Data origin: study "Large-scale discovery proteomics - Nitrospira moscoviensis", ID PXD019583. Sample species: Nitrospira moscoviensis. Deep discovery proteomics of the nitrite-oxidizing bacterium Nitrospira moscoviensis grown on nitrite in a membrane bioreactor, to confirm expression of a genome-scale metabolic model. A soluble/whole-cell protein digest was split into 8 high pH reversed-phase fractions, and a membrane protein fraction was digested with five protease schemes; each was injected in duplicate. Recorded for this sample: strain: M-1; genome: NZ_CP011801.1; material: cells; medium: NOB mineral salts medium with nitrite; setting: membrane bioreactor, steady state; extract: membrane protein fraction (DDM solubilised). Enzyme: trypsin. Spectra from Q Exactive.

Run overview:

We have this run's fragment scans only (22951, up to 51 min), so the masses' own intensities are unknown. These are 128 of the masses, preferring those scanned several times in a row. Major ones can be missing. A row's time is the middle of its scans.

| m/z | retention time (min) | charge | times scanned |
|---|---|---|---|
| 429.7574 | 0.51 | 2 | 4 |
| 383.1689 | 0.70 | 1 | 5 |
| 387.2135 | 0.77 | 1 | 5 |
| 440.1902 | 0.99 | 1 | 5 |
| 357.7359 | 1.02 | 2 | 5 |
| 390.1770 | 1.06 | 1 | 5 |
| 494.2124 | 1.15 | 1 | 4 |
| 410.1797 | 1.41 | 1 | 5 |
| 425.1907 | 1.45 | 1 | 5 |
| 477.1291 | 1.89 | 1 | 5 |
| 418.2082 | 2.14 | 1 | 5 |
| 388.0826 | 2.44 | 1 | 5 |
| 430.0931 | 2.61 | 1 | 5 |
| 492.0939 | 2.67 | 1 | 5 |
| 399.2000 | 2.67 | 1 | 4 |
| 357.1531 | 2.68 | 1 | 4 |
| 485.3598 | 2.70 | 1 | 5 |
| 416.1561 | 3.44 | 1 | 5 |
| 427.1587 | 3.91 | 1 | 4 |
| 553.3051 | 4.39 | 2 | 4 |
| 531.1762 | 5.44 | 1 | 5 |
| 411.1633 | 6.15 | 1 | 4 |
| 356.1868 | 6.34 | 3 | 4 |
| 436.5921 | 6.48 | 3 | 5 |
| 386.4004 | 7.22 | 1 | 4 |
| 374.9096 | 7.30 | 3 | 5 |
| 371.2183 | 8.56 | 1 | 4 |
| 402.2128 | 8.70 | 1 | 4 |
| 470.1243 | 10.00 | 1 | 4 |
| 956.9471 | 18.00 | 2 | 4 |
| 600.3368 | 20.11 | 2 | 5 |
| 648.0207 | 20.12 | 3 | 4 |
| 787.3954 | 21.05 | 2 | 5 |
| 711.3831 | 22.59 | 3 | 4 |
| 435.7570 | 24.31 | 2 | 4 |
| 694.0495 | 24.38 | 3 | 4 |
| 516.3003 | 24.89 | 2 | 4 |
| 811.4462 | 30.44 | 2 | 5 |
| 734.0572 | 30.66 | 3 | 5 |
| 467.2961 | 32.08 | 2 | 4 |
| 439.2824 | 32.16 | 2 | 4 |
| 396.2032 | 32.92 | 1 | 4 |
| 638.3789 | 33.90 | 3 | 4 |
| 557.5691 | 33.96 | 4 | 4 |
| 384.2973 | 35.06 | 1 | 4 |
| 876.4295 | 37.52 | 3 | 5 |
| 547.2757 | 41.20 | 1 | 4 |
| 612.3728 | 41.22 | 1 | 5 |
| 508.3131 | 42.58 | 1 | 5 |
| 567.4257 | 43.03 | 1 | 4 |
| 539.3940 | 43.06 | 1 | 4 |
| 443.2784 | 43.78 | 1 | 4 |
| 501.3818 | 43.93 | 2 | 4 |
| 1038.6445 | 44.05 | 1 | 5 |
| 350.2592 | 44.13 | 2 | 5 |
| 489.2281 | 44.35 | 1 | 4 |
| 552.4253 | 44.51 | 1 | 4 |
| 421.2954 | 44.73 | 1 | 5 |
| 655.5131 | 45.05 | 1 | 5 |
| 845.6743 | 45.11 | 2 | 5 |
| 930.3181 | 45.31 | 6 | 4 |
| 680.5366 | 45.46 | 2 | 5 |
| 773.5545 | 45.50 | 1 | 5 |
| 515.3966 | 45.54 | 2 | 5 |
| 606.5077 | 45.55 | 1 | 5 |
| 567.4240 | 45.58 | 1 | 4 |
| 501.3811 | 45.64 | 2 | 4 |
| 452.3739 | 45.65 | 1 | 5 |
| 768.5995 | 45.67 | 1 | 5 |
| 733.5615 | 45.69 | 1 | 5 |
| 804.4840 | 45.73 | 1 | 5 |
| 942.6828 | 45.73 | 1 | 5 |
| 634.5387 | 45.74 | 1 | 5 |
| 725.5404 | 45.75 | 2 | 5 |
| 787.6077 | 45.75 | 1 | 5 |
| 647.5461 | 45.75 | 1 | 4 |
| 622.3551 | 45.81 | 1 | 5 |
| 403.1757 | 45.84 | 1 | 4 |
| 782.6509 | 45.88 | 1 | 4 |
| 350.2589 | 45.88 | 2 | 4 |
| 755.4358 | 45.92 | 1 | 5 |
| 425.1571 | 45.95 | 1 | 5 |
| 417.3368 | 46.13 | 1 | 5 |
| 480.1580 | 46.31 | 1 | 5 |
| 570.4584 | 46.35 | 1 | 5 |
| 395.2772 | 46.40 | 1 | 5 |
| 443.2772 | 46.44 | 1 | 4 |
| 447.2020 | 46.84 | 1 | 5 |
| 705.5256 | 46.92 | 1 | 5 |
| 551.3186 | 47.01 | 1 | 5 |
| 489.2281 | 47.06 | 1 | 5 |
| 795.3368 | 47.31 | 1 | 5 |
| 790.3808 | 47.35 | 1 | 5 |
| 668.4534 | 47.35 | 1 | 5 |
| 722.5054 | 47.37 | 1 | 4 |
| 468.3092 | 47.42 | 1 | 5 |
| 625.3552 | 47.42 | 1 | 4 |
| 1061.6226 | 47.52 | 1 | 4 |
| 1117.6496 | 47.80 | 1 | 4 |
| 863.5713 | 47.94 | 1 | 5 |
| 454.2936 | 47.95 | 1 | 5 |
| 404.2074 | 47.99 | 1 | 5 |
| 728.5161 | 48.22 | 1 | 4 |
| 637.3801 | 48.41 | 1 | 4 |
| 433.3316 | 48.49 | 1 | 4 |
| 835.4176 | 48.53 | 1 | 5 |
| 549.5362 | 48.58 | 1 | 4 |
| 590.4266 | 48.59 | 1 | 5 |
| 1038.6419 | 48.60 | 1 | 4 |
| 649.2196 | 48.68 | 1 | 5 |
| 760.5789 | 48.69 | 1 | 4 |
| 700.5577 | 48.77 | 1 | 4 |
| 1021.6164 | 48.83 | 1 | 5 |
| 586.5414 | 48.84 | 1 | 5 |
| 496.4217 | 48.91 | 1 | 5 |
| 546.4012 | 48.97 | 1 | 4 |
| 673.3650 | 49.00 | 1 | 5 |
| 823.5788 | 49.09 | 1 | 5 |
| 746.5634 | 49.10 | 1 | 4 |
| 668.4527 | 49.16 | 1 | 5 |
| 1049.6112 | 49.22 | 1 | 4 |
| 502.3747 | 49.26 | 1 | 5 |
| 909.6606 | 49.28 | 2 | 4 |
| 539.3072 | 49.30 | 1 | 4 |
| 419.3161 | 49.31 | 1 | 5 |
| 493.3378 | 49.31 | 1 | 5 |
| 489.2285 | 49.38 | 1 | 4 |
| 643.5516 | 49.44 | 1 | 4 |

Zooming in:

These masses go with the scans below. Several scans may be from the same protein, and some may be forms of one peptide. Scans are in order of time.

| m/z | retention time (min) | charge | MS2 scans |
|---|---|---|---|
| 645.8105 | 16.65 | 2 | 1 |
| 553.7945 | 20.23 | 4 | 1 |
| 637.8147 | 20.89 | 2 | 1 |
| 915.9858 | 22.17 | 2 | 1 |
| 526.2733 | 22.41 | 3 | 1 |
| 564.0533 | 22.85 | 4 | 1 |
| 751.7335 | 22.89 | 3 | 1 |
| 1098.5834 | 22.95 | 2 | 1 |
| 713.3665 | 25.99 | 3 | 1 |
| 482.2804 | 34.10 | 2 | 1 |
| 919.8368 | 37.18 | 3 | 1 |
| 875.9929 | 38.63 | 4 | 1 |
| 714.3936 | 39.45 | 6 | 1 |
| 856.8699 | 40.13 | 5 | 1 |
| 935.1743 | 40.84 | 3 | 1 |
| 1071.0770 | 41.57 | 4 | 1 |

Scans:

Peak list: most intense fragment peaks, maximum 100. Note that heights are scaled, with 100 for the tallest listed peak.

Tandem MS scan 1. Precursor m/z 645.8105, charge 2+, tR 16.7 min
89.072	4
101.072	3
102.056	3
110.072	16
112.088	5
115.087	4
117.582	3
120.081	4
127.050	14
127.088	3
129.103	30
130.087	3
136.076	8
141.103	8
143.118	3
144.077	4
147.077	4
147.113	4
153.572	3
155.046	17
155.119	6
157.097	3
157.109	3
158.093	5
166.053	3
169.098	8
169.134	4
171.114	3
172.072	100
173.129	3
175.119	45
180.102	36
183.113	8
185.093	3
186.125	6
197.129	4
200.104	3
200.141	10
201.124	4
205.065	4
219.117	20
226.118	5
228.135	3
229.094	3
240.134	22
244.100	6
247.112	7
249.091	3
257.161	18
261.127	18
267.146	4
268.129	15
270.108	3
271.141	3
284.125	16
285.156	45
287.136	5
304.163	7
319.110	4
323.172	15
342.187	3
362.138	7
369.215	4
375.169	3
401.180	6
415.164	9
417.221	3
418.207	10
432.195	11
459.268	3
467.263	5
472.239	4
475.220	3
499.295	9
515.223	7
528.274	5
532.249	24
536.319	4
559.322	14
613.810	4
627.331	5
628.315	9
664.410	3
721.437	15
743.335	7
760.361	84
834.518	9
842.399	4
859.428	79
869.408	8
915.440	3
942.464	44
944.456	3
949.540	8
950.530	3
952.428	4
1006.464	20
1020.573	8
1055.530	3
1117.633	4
Interpreted peaks: imm(E) 102.056 | imm(R-NH3) 112.088 | a2 144.077 | b2-NH3 155.046 | y1-H2O 157.109 | y1-NH3 158.093 | b2 172.072 | y1 175.119 | int(NI-CO) 200.141 | int(M[Oxidation]V-CO) 219.117 | int(NI) 228.135 | int(NN) 229.094 | int(M[Oxidation]V) 247.112 | a3 257.161 | int(IM[Oxidation]) 261.127 | b3-H2O 267.146 | b3-NH3 268.129 | b3 285.156 | y2-NH3 287.136 | y2 304.163 | y5^2 323.172 | int(M[Oxidation]VD) 362.138 | int(NIM[Oxidation]) 375.169 | y3-NH3 401.180 | b4-NH3 415.164 | y3 418.207 | b4 432.195 | b5-CH4SO 467.263 | int(IM[Oxidation]VD) 475.220 | y4-NH3 515.223 | y4 532.249 | prec-CH4SO^2 613.810 | y6-NH3 743.335 | y6 760.361 | y7-NH3 842.399 | y7 859.428 | y8-CH4SO 942.464 | y8 1006.464
Possible sequences:
* GNIM[Oxidation]VDLNNER 0.99
Protein: Putative Outer membrane protein, OmpA/MotB family (NITMOv2_0198, A0A0K2G6R5)

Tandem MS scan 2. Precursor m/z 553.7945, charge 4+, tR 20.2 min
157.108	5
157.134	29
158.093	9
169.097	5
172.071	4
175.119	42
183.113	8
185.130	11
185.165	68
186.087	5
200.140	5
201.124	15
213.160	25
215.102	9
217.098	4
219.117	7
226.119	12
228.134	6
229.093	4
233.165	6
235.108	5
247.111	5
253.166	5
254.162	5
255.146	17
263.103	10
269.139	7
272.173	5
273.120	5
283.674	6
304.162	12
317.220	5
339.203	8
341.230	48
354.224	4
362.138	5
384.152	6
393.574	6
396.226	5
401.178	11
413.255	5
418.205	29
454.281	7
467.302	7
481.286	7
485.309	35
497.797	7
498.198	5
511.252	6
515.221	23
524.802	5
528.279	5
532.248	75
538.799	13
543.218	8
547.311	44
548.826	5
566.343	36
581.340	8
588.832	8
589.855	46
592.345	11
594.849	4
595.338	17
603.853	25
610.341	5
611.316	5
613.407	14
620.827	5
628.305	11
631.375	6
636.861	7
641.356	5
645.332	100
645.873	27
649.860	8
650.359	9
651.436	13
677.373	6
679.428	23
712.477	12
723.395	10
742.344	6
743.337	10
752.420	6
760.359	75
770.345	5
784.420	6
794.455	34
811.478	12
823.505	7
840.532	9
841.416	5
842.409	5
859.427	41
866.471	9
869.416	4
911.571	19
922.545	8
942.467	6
Compared with scan 1, the neutral mass is about 921.54 Da heavier. Recurring here: scan 1's y1, y2, y3, y4, y6 and y7.
Interpreted peaks: y1-H2O 157.108 | a2 157.134 | y1-NH3 158.093 | int(GN) 172.071 | y1 175.119 | b2 185.130 | int(NI-CO) 200.140 | int(VD) 215.102 | int(M[Oxidation]V-CO) 219.117 | int(PQ) 226.119 | int(NI) 228.134 | int(NN) 229.093 | int(M[Oxidation]V) 247.111 | int(RP) 254.162 | b5^2 283.674 | y2 304.162 | int(PQI) 339.203 | b3 341.230 | int(M[Oxidation]VD) 362.138 | y3-NH3 401.178 | int(KGNI) 413.255 | y3 418.205 | b9-H2O^2 481.286 | y4-NH3 515.221 | y4 532.248 | b10-NH3^2 538.799 | b10^2 547.311 | b5 566.343 | b11-H2O^2 594.849 | b11-NH3^2 595.338 | b11^2 603.853 | y5-NH3 628.305 | y5 645.332 | a6 651.436 | b12^2 677.373 | b6 679.428 | y6-H2O 742.344 | y6-NH3 743.337 | y6 760.359 | b14^2 784.420 | b7 794.455 | y7-H2O 841.416 | y7-NH3 842.409 | y7 859.427 | b8 922.545 | y8-CH4SO 942.467
Possible sequences:
* ALRPQIDKGNIM[Oxidation]VDLNNER 0.99
Protein: Putative Outer membrane protein, OmpA/MotB family (NITMOv2_0198, A0A0K2G6R5)
Looks chimeric with: VLFDSGQAQVKPAGLK, 3+, precursor 553.32. Ions: b2 213.160 | y3 317.220 | y5 485.309 | y6 613.407 | y7 712.477 | y8 840.532 | y9 911.571

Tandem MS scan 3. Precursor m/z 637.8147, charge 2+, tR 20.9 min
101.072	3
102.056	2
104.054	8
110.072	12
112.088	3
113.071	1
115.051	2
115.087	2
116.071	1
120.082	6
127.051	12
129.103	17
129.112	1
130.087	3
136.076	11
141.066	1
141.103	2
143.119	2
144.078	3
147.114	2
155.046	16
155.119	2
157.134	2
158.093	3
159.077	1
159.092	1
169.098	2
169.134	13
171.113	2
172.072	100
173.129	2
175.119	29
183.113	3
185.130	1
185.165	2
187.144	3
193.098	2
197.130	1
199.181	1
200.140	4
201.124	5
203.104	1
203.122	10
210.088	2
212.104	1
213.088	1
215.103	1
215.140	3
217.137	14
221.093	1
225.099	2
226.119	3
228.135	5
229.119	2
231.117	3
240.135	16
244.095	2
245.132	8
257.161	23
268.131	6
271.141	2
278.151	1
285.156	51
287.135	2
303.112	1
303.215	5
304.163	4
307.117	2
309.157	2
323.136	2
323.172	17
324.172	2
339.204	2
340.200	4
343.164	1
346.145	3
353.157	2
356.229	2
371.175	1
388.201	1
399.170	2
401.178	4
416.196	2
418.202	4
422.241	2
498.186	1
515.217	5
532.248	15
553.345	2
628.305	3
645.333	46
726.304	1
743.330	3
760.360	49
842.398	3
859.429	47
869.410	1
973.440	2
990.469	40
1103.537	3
Against scan 1, the neutral mass is about 15.99 Da lighter. Recurring here: that scan's b3, y1, y2, y3, y4, y5^2, y6 and y7. Moved by the same mass: that scan's b4 to 416.196, y8 to 990.469.
Interpreted peaks: imm(E) 102.056 | imm(M) 104.054 | imm(R-NH3) 112.088 | a2 144.078 | b2-NH3 155.046 | y1-NH3 158.093 | b2 172.072 | y1 175.119 | int(NI-CO) 200.140 | int(DL-CO) 201.124 | int(MV-CO) 203.122 | int(VD) 215.103 | int(IM-CO) 217.137 | int(NI) 228.135 | int(DL) 229.119 | int(MV) 231.117 | int(NE) 244.095 | int(IM) 245.132 | a3 257.161 | b3-NH3 268.131 | b3 285.156 | y2-NH3 287.135 | y2 304.163 | y5^2 323.172 | int(DLN) 343.164 | int(MVD) 346.145 | a4 388.201 | b4-NH3 399.170 | y3-NH3 401.178 | b4 416.196 | y3 418.202 | y4-NH3 515.217 | y4 532.248 | y5-NH3 628.305 | y5 645.333 | y6-NH3 743.330 | y6 760.360 | y7-NH3 842.398 | y7 859.429 | y8-NH3 973.440 | y8 990.469
Possible sequences:
* GNIMVDLNNER 0.99
Protein: Putative Outer membrane protein, OmpA/MotB family (NITMOv2_0198, A0A0K2G6R5)

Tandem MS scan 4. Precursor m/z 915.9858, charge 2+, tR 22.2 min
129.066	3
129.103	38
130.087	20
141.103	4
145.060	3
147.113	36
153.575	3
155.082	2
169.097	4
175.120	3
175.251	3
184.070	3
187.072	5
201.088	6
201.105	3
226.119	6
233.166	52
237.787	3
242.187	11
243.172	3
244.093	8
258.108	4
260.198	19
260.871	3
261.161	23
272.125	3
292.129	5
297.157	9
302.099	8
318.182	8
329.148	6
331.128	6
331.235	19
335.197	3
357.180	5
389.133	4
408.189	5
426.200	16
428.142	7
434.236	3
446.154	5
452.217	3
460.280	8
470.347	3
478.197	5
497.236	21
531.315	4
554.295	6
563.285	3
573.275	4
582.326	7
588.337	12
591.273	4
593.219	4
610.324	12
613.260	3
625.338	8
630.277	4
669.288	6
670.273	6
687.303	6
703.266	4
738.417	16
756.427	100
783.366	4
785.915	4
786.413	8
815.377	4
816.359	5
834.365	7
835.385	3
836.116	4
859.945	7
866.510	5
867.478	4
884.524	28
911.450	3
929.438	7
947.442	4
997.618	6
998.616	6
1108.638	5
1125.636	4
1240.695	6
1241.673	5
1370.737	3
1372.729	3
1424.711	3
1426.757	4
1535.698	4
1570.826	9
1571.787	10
Interpreted peaks: int(AG) 129.066 | y1-H2O 129.103 | y1-NH3 130.087 | int(PA-CO) 141.103 | int(GS) 145.060 | y1 147.113 | int(PA) 169.097 | int(GE) 187.072 | int(AE) 201.088 | int(PAG) 226.119 | a2 233.166 | y2-H2O 242.187 | y2-NH3 243.172 | int(DQ) 244.093 | int(GAE) 258.108 | y2 260.198 | b2 261.161 | int(AEA) 272.125 | int(FGS) 292.129 | int(PAGA) 297.157 | int(GED) 302.099 | b3 318.182 | int(AGAE) 329.148 | int(GSGE) 331.128 | y3 331.235 | int(DQL) 357.180 | int(SGED) 389.133 | int(PAGAE) 426.200 | y4 460.280 | int(PAGAEA) 497.236 | y5 531.315 | a6 563.285 | y6 588.337 | b6 591.273 | y8-H2O 738.417 | y8 756.427 | y16^2 785.915 | y16^2 M+1 786.413 | b8-H2O 816.359 | b8 834.365 | y9-H2O 866.510 | y9 884.524 | b9-H2O 929.438 | b9 947.442 | y11-NH3 1108.638 | y12 1240.695 | y14 1426.757 | y16 1570.826 | b16 1571.787
Possible sequences:
* LFGSGEDQLKPAGAEALK 0.99
Protein: Putative Outer membrane protein, OmpA/MotB family (NITMOv2_0198, A0A0K2G6R5)

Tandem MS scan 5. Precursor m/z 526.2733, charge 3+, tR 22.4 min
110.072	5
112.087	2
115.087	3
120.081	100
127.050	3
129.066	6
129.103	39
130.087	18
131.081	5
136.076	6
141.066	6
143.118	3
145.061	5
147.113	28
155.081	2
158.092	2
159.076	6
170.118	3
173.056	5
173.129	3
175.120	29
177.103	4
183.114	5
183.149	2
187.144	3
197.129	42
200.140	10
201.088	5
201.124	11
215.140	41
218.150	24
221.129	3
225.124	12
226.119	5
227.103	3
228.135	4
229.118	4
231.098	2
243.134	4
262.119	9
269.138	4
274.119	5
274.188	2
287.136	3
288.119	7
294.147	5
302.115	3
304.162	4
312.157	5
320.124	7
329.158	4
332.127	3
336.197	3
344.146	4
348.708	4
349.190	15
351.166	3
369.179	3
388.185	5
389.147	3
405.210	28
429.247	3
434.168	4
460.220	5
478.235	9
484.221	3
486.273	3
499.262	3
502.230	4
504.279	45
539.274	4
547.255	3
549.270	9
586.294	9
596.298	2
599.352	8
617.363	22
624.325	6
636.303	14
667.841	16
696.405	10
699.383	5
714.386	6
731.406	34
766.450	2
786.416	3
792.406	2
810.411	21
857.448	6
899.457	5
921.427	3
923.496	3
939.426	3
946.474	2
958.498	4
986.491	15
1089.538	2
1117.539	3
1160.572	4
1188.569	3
Interpreted peaks: imm(R-NH3) 112.087 | y1-H2O 129.103 | y1-NH3 130.087 | y1 147.113 | y2-H2O 200.140 | y2-NH3 201.124 | a2 215.140 | y2 218.150 | b2-H2O 225.124 | b2 243.134 | int(SAE) 288.119 | b3-H2O 312.157 | int(RGD) 329.158 | int(AEM) 332.127 | y3 349.190 | b4-H2O 369.179 | y4-H2O 460.220 | y4 478.235 | y10^2 539.274 | y5 549.270 | y12^2 624.325 | y6 636.303 | y13^2 667.841 | b8-H2O 810.411 | y9 921.427 | b9-H2O 923.496
Possible sequences:
* ELSGLRGDLSAEMAK 0.99
Protein: Putative Outer membrane protein, OmpA/MotB family (NITMOv2_0198, A0A0K2G6R5)

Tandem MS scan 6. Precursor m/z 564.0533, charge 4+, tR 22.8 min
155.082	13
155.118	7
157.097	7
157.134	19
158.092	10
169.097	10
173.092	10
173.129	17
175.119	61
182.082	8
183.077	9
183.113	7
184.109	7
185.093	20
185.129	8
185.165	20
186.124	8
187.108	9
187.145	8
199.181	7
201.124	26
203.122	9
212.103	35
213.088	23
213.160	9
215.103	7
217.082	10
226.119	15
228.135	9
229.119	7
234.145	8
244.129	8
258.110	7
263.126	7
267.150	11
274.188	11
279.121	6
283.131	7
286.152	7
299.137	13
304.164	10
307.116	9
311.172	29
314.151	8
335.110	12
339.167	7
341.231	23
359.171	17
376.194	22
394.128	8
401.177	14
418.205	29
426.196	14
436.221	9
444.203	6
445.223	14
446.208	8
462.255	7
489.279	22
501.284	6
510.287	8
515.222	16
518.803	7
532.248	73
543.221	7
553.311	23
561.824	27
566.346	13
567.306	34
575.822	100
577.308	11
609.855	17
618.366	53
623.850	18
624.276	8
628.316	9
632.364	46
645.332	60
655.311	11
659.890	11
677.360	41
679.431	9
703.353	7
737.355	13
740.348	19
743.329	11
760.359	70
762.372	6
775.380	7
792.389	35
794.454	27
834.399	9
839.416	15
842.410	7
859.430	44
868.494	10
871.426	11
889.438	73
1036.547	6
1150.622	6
Compared with scan 2, the neutral mass is about 41.04 Da heavier. Recurring here: that scan's b7, y1, y2, y3, y4, y5, y6 and y7.
Interpreted peaks: a2 157.134 | y1-NH3 158.092 | y1 175.119 | b2 185.129 | int(VD-CO) 187.108 | int(ID-CO) 201.124 | int(VD) 215.103 | int(PQ) 226.119 | int(NI) 228.135 | int(ID) 229.119 | y2-H2O 286.152 | y2 304.164 | b3 341.231 | y3-NH3 401.177 | y3 418.205 | b9-NH3^2 510.287 | y4-NH3 515.222 | b9^2 518.803 | y4 532.248 | b5 566.346 | b10-NH3^2 567.306 | b10^2 575.822 | b11-NH3^2 623.850 | b11^2 632.364 | y5 645.332 | b6 679.431 | y6-NH3 743.329 | y6 760.359 | b7 794.454 | y7-NH3 842.410 | y7 859.430
Possible sequences:
* ALRPQIDK[Carbamidomethyl]GNIMVDLNNER 0.70
Protein: Putative Outer membrane protein, OmpA/MotB family (NITMOv2_0198, A0A0K2G6R5), if the peptide is right

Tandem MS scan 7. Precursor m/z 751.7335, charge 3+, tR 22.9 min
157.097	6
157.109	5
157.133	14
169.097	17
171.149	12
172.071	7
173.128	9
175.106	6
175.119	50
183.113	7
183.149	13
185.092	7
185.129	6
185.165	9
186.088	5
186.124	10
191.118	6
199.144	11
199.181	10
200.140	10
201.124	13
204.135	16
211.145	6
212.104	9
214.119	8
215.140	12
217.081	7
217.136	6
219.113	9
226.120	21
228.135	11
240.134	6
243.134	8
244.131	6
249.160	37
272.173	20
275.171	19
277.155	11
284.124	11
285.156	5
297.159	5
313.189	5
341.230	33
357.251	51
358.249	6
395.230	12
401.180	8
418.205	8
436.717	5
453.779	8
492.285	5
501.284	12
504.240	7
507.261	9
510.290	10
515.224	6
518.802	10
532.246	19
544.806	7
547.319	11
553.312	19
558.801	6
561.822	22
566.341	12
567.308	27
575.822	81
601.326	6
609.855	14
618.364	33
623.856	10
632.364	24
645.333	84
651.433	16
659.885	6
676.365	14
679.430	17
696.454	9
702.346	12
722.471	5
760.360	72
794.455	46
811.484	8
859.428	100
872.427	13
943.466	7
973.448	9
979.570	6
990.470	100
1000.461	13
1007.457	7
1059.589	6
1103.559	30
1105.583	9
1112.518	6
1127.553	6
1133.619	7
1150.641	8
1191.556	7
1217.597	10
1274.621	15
Compared with scan 2, this peptide measures about 41.03 Da heavier. The peaks in common include scan 2's b6, b7, y1, y3, y4, y5, y6 and y7.
Interpreted peaks: y1-H2O 157.109 | a2 157.133 | int(GN) 172.071 | y1 175.119 | b2 185.129 | int(NI-CO) 200.140 | int(PQ) 226.120 | int(NI) 228.135 | int(GNI) 285.156 | b3 341.230 | y3-NH3 401.180 | y3 418.205 | b9-NH3^2 510.290 | y4-NH3 515.224 | b9^2 518.802 | y4 532.246 | b5 566.341 | b10-NH3^2 567.308 | b10^2 575.822 | b11-NH3^2 623.856 | b11^2 632.364 | y5 645.333 | a6 651.433 | b6 679.430 | y6 760.360 | b7 794.455 | y7 859.428 | y8-NH3 973.448 | b8 979.570 | y8 990.470 | y9 1103.559 | b10-NH3 1133.619 | b10 1150.641 | y10 1217.597 | y11 1274.621
Possible sequences:
* ALRPQIDK[Carbamidomethyl]GNIMVDLNNER 0.90
Protein: Putative Outer membrane protein, OmpA/MotB family (NITMOv2_0198, A0A0K2G6R5)

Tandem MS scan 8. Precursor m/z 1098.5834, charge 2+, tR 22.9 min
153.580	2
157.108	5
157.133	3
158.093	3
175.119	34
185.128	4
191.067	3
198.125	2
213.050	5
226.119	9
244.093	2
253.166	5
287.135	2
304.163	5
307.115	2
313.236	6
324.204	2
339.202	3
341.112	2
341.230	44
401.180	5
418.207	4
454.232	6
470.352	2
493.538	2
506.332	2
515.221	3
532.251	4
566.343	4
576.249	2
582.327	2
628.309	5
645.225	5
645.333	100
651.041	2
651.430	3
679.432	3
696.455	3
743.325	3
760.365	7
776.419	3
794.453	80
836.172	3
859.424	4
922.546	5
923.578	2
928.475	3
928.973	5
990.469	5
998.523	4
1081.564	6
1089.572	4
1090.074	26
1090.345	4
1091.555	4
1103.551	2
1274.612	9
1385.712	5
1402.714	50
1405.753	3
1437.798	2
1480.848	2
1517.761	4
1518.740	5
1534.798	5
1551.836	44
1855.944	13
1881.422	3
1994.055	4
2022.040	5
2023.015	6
Relative to scan 2, this peptide measures about 16.00 Da lighter. Recurring here: scan 2's b8, y1, y2, y3, y4, y5, y6 and y7. Moved by the same mass, divided by the ion's charge: that scan's b14^2 to 776.419.
Interpreted peaks: y1-H2O 157.108 | a2 157.133 | y1-NH3 158.093 | y1 175.119 | b2 185.128 | int(PQ-CO) 198.125 | int(PQ) 226.119 | int(NE) 244.093 | y2-NH3 287.135 | y2 304.163 | a3 313.236 | b3-NH3 324.204 | int(PQI) 339.202 | b3 341.230 | y3-NH3 401.180 | y3 418.207 | int(PQID) 454.232 | y4-NH3 515.221 | y4 532.251 | b5 566.343 | int(PQIDK) 582.327 | y5-NH3 628.309 | y5 645.333 | a6 651.430 | b6 679.432 | y6-NH3 743.325 | y6 760.365 | b14^2 776.419 | b7 794.453 | y7 859.424 | b8 922.546 | y16^2 928.475 | y16^2 M+1 928.973 | y8 990.469 | prec-H2O^2 1089.572 | prec-NH3^2 1090.074 | y9 1103.551 | y11 1274.612 | y12 1402.714 | y13 1517.761 | b14-NH3 1534.798 | b14 1551.836 | y16 1855.944 | y17-H2O 1994.055 | b18 2022.040
Possible sequences:
* ALRPQIDKGNIMVDLNNER 0.99
Protein: Putative Outer membrane protein, OmpA/MotB family (NITMOv2_0198, A0A0K2G6R5)

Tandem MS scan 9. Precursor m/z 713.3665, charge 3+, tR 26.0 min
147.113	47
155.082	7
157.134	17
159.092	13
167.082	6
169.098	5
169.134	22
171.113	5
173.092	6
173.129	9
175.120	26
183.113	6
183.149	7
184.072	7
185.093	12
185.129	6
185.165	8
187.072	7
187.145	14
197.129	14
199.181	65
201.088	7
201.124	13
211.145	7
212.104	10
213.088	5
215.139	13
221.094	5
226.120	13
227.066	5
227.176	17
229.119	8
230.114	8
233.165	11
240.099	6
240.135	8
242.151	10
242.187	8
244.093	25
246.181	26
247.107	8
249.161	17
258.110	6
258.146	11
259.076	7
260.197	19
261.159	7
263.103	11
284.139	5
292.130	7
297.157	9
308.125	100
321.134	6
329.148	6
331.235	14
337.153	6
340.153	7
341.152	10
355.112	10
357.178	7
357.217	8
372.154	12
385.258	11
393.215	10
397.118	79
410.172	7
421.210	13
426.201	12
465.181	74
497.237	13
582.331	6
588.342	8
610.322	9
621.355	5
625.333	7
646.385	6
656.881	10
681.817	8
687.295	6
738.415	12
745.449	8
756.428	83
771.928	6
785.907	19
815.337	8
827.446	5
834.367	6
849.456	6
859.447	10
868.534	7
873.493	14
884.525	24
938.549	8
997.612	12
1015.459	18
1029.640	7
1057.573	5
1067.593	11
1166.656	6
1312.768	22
Relative to scan 4, the neutral mass is about 307.12 Da heavier. Shared peaks include that scan's y1, y2, y3, y6, y8, y9 and y16^2.
Interpreted peaks: y1 147.113 | int(PAG) 226.120 | int(GAE-H2O) 240.099 | y2-H2O 242.187 | int(GAE) 258.110 | y2 260.197 | int(FGS) 292.130 | int(PAGA) 297.157 | b3 308.125 | int(AGAE) 329.148 | y3 331.235 | int(DQL) 357.178 | a4 393.215 | b4 421.210 | int(PAGAE) 426.201 | int(PAGAEA) 497.237 | y6 588.342 | y8-H2O 738.415 | y8 756.428 | y16^2 785.907 | y17^2 859.447 | y9 884.525 | y10 997.612
Possible sequences:
* SGYLFGSGEDQLKPAGAEALK 0.99
Protein: Putative Outer membrane protein, OmpA/MotB family (NITMOv2_0198, A0A0K2G6R5)

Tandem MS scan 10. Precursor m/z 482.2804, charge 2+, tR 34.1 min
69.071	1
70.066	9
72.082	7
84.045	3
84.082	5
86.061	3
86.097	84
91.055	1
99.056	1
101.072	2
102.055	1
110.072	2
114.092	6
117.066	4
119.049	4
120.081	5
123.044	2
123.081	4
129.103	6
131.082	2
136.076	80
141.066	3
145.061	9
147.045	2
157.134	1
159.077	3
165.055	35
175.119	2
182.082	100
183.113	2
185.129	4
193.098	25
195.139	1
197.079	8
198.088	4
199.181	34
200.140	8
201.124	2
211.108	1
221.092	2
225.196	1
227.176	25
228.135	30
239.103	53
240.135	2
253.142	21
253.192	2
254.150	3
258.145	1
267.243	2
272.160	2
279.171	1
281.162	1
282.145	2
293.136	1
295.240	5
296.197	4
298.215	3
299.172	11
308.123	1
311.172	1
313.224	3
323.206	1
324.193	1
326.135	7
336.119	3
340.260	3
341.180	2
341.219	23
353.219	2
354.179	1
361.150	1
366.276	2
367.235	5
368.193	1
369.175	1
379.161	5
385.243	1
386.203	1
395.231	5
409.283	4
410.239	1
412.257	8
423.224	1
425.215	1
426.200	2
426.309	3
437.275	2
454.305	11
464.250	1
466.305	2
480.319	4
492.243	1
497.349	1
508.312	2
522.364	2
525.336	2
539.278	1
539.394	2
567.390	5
Interpreted peaks: imm(L/I) 86.097 | int(SG-CO) 117.066 | int(AS-CO) 131.082 | imm(Y) 136.076 | int(AS-H2O) 141.066 | int(SG) 145.061 | int(LA-CO) 157.134 | int(AS) 159.077 | y1 182.082 | int(LA) 185.129 | a2 199.181 | int(IN-CO) 200.140 | y2-H2O 221.092 | b2 227.176 | int(IN) 228.135 | y2 239.103 | int(LAS-H2O) 254.150 | int(LAS) 272.160 | int(NLA) 299.172 | y3-H2O 308.123 | y3 326.135 | b3 340.260 | int(LIN) 341.219 | y4-H2O 379.161 | int(NLAS) 386.203 | int(INLA) 412.257 | a4 426.309 | b4-NH3 437.275 | b4 454.305 | y5-H2O 492.243 | a5 539.394 | b5 567.390
Possible sequences:
* LLINLASGY 0.99
Protein: Putative Outer membrane protein, OmpA/MotB family (NITMOv2_0198, A0A0K2G6R5)

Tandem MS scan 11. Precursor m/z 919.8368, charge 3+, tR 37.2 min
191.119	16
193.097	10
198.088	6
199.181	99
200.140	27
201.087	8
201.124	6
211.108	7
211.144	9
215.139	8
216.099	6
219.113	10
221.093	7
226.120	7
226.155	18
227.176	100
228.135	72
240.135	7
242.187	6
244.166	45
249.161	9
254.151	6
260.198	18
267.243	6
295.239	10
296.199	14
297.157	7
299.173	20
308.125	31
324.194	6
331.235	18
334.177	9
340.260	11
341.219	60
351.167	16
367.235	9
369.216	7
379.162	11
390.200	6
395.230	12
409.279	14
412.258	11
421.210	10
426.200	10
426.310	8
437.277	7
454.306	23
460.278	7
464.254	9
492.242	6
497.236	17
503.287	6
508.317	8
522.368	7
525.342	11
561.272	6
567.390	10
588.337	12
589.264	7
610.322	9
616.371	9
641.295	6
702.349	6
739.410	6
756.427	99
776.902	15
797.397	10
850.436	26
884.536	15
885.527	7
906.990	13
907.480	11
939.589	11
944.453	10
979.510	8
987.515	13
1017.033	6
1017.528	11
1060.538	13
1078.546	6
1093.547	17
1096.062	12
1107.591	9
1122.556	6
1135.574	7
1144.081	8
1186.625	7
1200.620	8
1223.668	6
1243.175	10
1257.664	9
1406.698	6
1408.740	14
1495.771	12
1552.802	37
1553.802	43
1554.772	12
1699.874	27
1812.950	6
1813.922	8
Interpreted peaks: int(GY-CO) 193.097 | int(ASG-H2O) 198.088 | a2 199.181 | int(IN-CO) 200.140 | int(AE) 201.087 | int(ASG) 216.099 | int(GY) 221.093 | int(PAG) 226.120 | int(KP) 226.155 | b2 227.176 | int(IN) 228.135 | y2-H2O 242.187 | y2 260.198 | int(PAGA) 297.157 | int(NLA) 299.173 | int(SGY) 308.125 | y3 331.235 | int(GYL) 334.177 | b3 340.260 | int(LIN) 341.219 | int(ASGY) 379.162 | int(INLA) 412.258 | int(SGYL) 421.210 | int(PAGAE) 426.200 | a4 426.310 | b4-NH3 437.277 | b4 454.306 | y4 460.278 | int(PAGAEA) 497.236 | b5 567.390 | y6 588.337 | y8-NH3 739.410 | y8 756.427 | y16^2 776.902 | y17^2 850.436 | y9 884.536 | y18^2 906.990 | y19-H2O^2 979.510 | y20^2 1017.033 | y20^2 M+1 1017.528 | y21^2 1060.538 | y22^2 1096.062 | y23-NH3^2 1144.081 | y24-H2O^2 1200.620 | y12-NH3 1223.668 | y25-NH3^2 1257.664 | y14 1408.740 | y15 1495.771 | y16 1552.802 | y16 M+1 1553.802 | y17 1699.874 | y18 1812.950
Possible sequences:
* LLINLASGYLFGSGE[Dehydrated]DQLKPAGAEALK 0.40
* LLINLASGYLFGSGED[Dehydrated]QLKPAGAEALK 0.40
* LLINLASGYLFGS[Dehydrated]GEDQLKPAGAEALK 0.05
Positional isomers that this scan does not fully resolve.
Protein: Putative Outer membrane protein, OmpA/MotB family (NITMOv2_0198, A0A0K2G6R5)

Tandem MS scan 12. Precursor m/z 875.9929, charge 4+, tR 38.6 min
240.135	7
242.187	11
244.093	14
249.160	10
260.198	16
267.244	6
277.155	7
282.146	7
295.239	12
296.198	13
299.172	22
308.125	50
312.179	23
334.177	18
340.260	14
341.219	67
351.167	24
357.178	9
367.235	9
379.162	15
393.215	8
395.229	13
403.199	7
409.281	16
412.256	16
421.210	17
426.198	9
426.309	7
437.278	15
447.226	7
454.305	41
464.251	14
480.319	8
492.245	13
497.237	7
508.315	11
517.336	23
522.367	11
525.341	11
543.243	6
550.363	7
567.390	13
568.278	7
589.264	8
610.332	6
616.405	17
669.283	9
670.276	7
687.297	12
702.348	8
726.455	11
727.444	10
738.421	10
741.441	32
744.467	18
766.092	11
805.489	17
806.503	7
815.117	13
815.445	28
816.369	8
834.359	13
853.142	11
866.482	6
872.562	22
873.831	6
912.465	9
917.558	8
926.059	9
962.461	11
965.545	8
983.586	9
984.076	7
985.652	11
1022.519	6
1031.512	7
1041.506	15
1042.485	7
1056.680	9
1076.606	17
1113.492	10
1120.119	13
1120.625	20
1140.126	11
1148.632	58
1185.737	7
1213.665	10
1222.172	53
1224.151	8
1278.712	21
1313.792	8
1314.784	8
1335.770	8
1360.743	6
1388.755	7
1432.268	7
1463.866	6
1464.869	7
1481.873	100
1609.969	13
Against scan 10, this peptide measures about 2537.40 Da heavier. Recurring here: scan 10's b3, b4 and b5.
Interpreted peaks: y2-H2O 242.187 | int(DQ) 244.093 | int(YL-CO) 249.160 | y2 260.198 | int(YL) 277.155 | int(NLA) 299.172 | int(SGY) 308.125 | int(GYL) 334.177 | b3 340.260 | int(LIN) 341.219 | int(DQL) 357.178 | int(ASGY) 379.162 | int(INLA) 412.256 | int(SGYL) 421.210 | int(PAGAE) 426.198 | a4 426.309 | b4-NH3 437.278 | b4 454.305 | int(PAGAEA) 497.237 | y5 517.336 | b5-NH3 550.363 | b5 567.390 | y6 616.405 | y7-H2O 726.455 | y7-NH3 727.444 | y15^2 741.441 | y7 744.467 | y23^3 766.092 | y16^2 805.489 | y24^3 815.117 | y24^3 M+1 815.445 | y8 872.562 | y18-NH3^2 917.558 | y18^2 926.059 | y19^2 983.586 | y9 985.652 | y10 1056.680 | y21^2 1076.606 | y22^2 1120.119 | y22^2 M+1 1120.625 | y23-NH3^2 1140.126 | y23^2 1148.632 | y11 1185.737 | y24-NH3^2 1213.665 | y24^2 1222.172 | y25^2 1278.712 | y13 1313.792 | y27^2 1388.755 | y28^2 1432.268 | y15-H2O 1463.866 | y15-H2O M+1 1464.869 | y15 1481.873 | y16 1609.969
Possible sequences:
* LLINLASGYLFGSGEDQLKPAGAEALKQVGSILK 0.99
Protein: Putative Outer membrane protein, OmpA/MotB family (NITMOv2_0198, A0A0K2G6R5)

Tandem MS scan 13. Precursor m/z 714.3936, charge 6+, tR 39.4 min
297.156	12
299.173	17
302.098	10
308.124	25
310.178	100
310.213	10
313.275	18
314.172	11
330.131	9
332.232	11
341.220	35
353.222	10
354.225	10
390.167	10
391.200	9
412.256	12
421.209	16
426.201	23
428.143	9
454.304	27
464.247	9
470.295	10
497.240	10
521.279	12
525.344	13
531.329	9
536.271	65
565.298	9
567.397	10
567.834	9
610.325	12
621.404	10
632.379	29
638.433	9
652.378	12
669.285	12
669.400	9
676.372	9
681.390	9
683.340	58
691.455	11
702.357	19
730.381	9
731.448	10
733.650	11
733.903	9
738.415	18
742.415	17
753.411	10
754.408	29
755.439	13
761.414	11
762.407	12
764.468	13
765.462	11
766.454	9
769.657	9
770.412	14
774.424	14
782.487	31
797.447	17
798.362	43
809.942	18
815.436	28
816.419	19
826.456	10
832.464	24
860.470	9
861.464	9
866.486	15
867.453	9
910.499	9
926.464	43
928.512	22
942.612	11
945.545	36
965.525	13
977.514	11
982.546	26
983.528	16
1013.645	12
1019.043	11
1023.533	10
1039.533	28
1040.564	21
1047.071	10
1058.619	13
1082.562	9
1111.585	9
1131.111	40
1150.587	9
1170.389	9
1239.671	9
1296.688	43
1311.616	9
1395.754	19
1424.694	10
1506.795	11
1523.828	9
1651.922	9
Interpreted peaks: int(PAGA) 297.156 | int(NLA) 299.173 | int(GED) 302.098 | int(SGY) 308.124 | y2 310.178 | int(EAL) 314.172 | int(LIN) 341.220 | int(PEY) 390.167 | int(KDF) 391.200 | int(INLA) 412.256 | y3-H2O 421.209 | int(PAGAE) 426.201 | b4 454.304 | int(ILKD) 470.295 | int(PAGAEA) 497.240 | y4 536.271 | b5 567.397 | b6-NH3 621.404 | b6 638.433 | y5 683.340 | y13-H2O^2 753.411 | y21^3 754.408 | y13^2 762.407 | b8-H2O 764.468 | b8-NH3 765.462 | b8 782.487 | y6 798.362 | y14^2 826.456 | y7 926.464 | b9-NH3 928.512 | b9 945.545 | y8 1039.533 | y19^2 1047.071 | b10 1058.619 | y21^2 1131.111 | y10 1239.671 | y11 1296.688 | y12 1395.754 | y13-NH3 1506.795 | y13 1523.828 | y14 1651.922
Possible sequences:
* LLINLASGYLFGSGEDQLKPAGAEALKQVGSILKDFPEYK picked at isotope +1 0.90
Protein: Putative Outer membrane protein, OmpA/MotB family (NITMOv2_0198, A0A0K2G6R5)

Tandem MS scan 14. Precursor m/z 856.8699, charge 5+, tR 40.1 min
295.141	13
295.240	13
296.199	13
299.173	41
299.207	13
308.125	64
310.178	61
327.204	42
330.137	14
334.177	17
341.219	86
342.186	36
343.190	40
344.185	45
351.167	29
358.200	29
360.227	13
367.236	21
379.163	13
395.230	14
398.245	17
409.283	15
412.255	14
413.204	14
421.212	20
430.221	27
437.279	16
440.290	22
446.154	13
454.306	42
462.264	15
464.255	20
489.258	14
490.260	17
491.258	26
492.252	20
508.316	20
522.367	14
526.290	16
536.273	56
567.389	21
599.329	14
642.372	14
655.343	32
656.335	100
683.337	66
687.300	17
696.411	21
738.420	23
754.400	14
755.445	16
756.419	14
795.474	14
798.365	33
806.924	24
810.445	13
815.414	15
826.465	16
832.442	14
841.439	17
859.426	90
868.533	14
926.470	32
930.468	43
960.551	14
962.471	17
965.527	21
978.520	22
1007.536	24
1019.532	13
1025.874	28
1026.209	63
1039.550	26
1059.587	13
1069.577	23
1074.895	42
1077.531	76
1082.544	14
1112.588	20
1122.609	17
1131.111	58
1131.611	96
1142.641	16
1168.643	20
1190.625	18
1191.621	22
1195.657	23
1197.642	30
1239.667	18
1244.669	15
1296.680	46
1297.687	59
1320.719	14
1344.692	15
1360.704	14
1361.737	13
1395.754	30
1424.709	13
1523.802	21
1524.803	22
Against scan 12, this peptide measures about 779.37 Da heavier. Recurring here: that scan's b4 and b5. Moved by the same mass, divided by the ion's charge: that scan's y2 to 1039.550 (y8 here), y5 to 1296.680 (y11 here), y6 to 1395.754 (y12 here), y15^2 to 1131.111 (y21^2 here), y23^3 to 1025.874 (y29^3 here).
Interpreted peaks: int(NLA) 299.173 | int(SGY) 308.125 | y2 310.178 | int(GYL) 334.177 | int(LIN) 341.219 | int(ASGY) 379.163 | int(INLA) 412.255 | y3-H2O 421.212 | b4-NH3 437.279 | b4 454.306 | y4 536.273 | b5 567.389 | y5 683.337 | y21^3 754.400 | y6 798.365 | y14^2 826.465 | y7 926.470 | y29^3 1025.874 | y29^3 M+1 1026.209 | y8 1039.550 | y30^3 1074.895 | y31^3 1112.588 | y21-NH3^2 1122.609 | y21^2 1131.111 | y21^2 M+1 1131.611 | y10 1239.667 | y11 1296.680 | y11 M+1 1297.687 | y12 1395.754 | y13 1523.802 | y13 M+1 1524.803
Possible sequences:
* LLINLASGYLFGSGEDQLKPAGAEALKQVGSILKDFPEYK 0.90
Protein: Putative Outer membrane protein, OmpA/MotB family (NITMOv2_0198, A0A0K2G6R5)

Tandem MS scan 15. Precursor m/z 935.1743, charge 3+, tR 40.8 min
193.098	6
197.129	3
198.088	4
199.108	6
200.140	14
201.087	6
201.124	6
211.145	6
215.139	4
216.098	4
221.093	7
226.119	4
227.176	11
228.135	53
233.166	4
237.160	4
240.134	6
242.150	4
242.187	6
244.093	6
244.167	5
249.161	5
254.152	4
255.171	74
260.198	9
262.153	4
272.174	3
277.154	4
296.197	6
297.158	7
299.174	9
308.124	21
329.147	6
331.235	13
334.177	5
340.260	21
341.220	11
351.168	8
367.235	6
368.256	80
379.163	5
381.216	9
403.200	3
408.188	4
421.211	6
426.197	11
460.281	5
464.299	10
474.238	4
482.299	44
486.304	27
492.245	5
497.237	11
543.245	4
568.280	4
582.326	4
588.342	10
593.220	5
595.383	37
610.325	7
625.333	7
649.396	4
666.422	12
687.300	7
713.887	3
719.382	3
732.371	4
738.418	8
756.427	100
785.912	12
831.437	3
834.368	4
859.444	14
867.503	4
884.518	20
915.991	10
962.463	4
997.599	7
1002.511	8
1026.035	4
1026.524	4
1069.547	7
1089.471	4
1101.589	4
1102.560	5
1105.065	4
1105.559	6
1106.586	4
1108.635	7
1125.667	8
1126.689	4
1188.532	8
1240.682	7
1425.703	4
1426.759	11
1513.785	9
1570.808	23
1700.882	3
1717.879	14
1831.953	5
Relative to scan 9, the neutral mass is about 665.42 Da heavier. The peaks in common include scan 9's y2, y3, y6, y8, y9, y10, y16^2 and y17^2.
Interpreted peaks: int(GY-CO) 193.098 | int(ASG-H2O) 198.088 | int(IN-CO) 200.140 | int(AE) 201.087 | int(ASG) 216.098 | int(GY) 221.093 | int(PAG) 226.119 | a2 227.176 | int(IN) 228.135 | b2-H2O 237.160 | int(QL) 242.150 | y2-H2O 242.187 | int(DQ) 244.093 | int(YL-CO) 249.161 | b2 255.171 | y2 260.198 | int(YL) 277.154 | int(PAGA) 297.158 | int(NLA) 299.174 | int(SGY) 308.124 | int(AGAE) 329.147 | y3 331.235 | int(GYL) 334.177 | a3 340.260 | int(LIN) 341.220 | b3 368.256 | int(ASGY) 379.163 | int(SGYL) 421.211 | int(PAGAE) 426.197 | y4 460.281 | b4 482.299 | int(PAGAEA) 497.237 | y6 588.342 | b5 595.383 | b6-NH3 649.396 | b6 666.422 | y14^2 713.887 | y8-H2O 738.418 | y8 756.427 | y16^2 785.912 | y17^2 859.444 | y9-NH3 867.503 | y9 884.518 | y18^2 915.991 | y10 997.599 | y20^2 1026.035 | y21^2 1069.547 | y22^2 1105.065 | y22^2 M+1 1105.559 | y11-NH3 1108.635 | y11 1125.667 | y12 1240.682 | y14 1426.759 | y15 1513.785 | y16 1570.808 | y17 1717.879
Possible sequences:
* [Formyl]-LLINLASGYLFGSGEDQLKPAGAEALK 0.90
Protein: Putative Outer membrane protein, OmpA/MotB family (NITMOv2_0198, A0A0K2G6R5)

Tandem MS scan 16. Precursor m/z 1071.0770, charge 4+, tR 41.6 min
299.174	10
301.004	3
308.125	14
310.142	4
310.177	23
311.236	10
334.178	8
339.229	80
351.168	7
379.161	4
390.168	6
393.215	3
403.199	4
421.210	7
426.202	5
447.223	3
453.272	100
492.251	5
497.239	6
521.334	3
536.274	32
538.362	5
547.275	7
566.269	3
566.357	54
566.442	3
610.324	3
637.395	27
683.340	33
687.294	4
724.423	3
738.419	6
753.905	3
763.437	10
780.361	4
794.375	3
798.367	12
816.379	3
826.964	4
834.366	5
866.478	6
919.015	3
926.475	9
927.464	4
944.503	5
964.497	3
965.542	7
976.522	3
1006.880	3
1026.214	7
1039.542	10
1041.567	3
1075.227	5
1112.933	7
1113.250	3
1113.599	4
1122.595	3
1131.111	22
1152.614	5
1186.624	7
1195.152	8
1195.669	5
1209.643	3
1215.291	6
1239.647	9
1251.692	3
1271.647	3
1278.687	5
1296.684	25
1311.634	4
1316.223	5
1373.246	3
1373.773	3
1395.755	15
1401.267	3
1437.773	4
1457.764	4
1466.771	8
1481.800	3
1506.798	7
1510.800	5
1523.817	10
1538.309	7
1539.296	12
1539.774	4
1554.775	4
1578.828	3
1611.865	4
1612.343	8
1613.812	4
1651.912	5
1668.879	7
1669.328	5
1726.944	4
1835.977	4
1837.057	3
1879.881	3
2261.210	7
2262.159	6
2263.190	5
Compared with scan 14, the neutral mass is about 0.97 Da heavier. Recurring here: scan 14's y6, y7, y8, y10, y11, y12, y13 and y21^2.
Interpreted peaks: int(SGY) 308.125 | y2 310.177 | int(GYL) 334.178 | int(ASGY) 379.161 | int(PEY) 390.168 | y3-H2O 421.210 | int(PAGAEA) 497.239 | y4 536.274 | y5 683.340 | y13-NH3^2 753.905 | y6-H2O 780.361 | y6 798.367 | y7 926.475 | y28^3 1006.880 | y8 1039.542 | y21-NH3^2 1122.595 | y21^2 1131.111 | y9 1152.614 | y22-NH3^2 1186.624 | y22^2 1195.152 | y10 1239.647 | y23^2 1251.692 | y11-H2O 1278.687 | y11 1296.684 | y25^2 1373.246 | y12 1395.755 | y26^2 1437.773 | y27-NH3^2 1457.764 | y13-NH3 1506.798 | y13 1523.817 | y29^2 1538.309 | y30^2 1611.865 | y14 1651.912 | y21 2261.210
Possible sequences:
* LLIN[Deamidated]LASGYLFGSGEDQLKPAGAEALKQVGSILKDFPEYK 0.50
* LLINLASGYLFGSGEDQ[Deamidated]LKPAGAEALKQVGSILKDFPEYK 0.30
* LLINLASGYLFGSGEDQLKPAGAEALKQVGSILKDFPEYK picked at isotope +1 0.10
Protein: Putative Outer membrane protein, OmpA/MotB family (NITMOv2_0198, A0A0K2G6R5)

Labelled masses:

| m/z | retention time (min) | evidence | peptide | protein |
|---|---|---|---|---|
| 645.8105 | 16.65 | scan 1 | GNIM[Oxidation]VDLNNER | Putative Outer membrane protein, OmpA/MotB family (A0A0K2G6R5) |
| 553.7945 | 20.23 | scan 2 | ALRPQIDKGNIM[Oxidation]VDLNNER | Putative Outer membrane protein, OmpA/MotB family (A0A0K2G6R5) |
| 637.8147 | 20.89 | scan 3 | GNIMVDLNNER | Putative Outer membrane protein, OmpA/MotB family (A0A0K2G6R5) |
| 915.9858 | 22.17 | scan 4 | LFGSGEDQLKPAGAEALK | Putative Outer membrane protein, OmpA/MotB family (A0A0K2G6R5) |
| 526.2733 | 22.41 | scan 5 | ELSGLRGDLSAEMAK | Putative Outer membrane protein, OmpA/MotB family (A0A0K2G6R5) |
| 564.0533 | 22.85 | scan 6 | ALRPQIDK[Carbamidomethyl]GNIMVDLNNER (uncertain) | Putative Outer membrane protein, OmpA/MotB family (A0A0K2G6R5), if the peptide is right |
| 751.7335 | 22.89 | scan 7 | ALRPQIDK[Carbamidomethyl]GNIMVDLNNER | Putative Outer membrane protein, OmpA/MotB family (A0A0K2G6R5) |
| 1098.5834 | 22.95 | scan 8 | ALRPQIDKGNIMVDLNNER | Putative Outer membrane protein, OmpA/MotB family (A0A0K2G6R5) |
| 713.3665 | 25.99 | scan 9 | SGYLFGSGEDQLKPAGAEALK | Putative Outer membrane protein, OmpA/MotB family (A0A0K2G6R5) |
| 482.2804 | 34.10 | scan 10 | LLINLASGY | Putative Outer membrane protein, OmpA/MotB family (A0A0K2G6R5) |
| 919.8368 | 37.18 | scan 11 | LLINLASGYLFGSGE[Dehydrated]DQLKPAGAEALK (site uncertain) | Putative Outer membrane protein, OmpA/MotB family (A0A0K2G6R5) |
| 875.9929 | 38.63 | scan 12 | LLINLASGYLFGSGEDQLKPAGAEALKQVGSILK | Putative Outer membrane protein, OmpA/MotB family (A0A0K2G6R5) |
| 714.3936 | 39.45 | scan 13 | LLINLASGYLFGSGEDQLKPAGAEALKQVGSILKDFPEYK picked at isotope +1 | Putative Outer membrane protein, OmpA/MotB family (A0A0K2G6R5) |
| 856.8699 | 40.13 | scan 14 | LLINLASGYLFGSGEDQLKPAGAEALKQVGSILKDFPEYK | Putative Outer membrane protein, OmpA/MotB family (A0A0K2G6R5) |
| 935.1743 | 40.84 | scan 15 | [Formyl]-LLINLASGYLFGSGEDQLKPAGAEALK | Putative Outer membrane protein, OmpA/MotB family (A0A0K2G6R5) |
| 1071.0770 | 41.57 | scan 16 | LLIN[Deamidated]LASGYLFGSGEDQLKPAGAEALKQVGSILKDFPEYK (modification uncertain) | Putative Outer membrane protein, OmpA/MotB family (A0A0K2G6R5) |

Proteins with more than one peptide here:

- Scans 1, 2, 3, 4, 5, 7, 8, 9, 10, 11, 12, 13, 14, 15 and 16: 9 peptides of Putative Outer membrane protein, OmpA/MotB family (NITMOv2_0198, A0A0K2G6R5). These scans cover residues 254-268 and 279-337 of its 415 residues. Scan 6 may belong here too.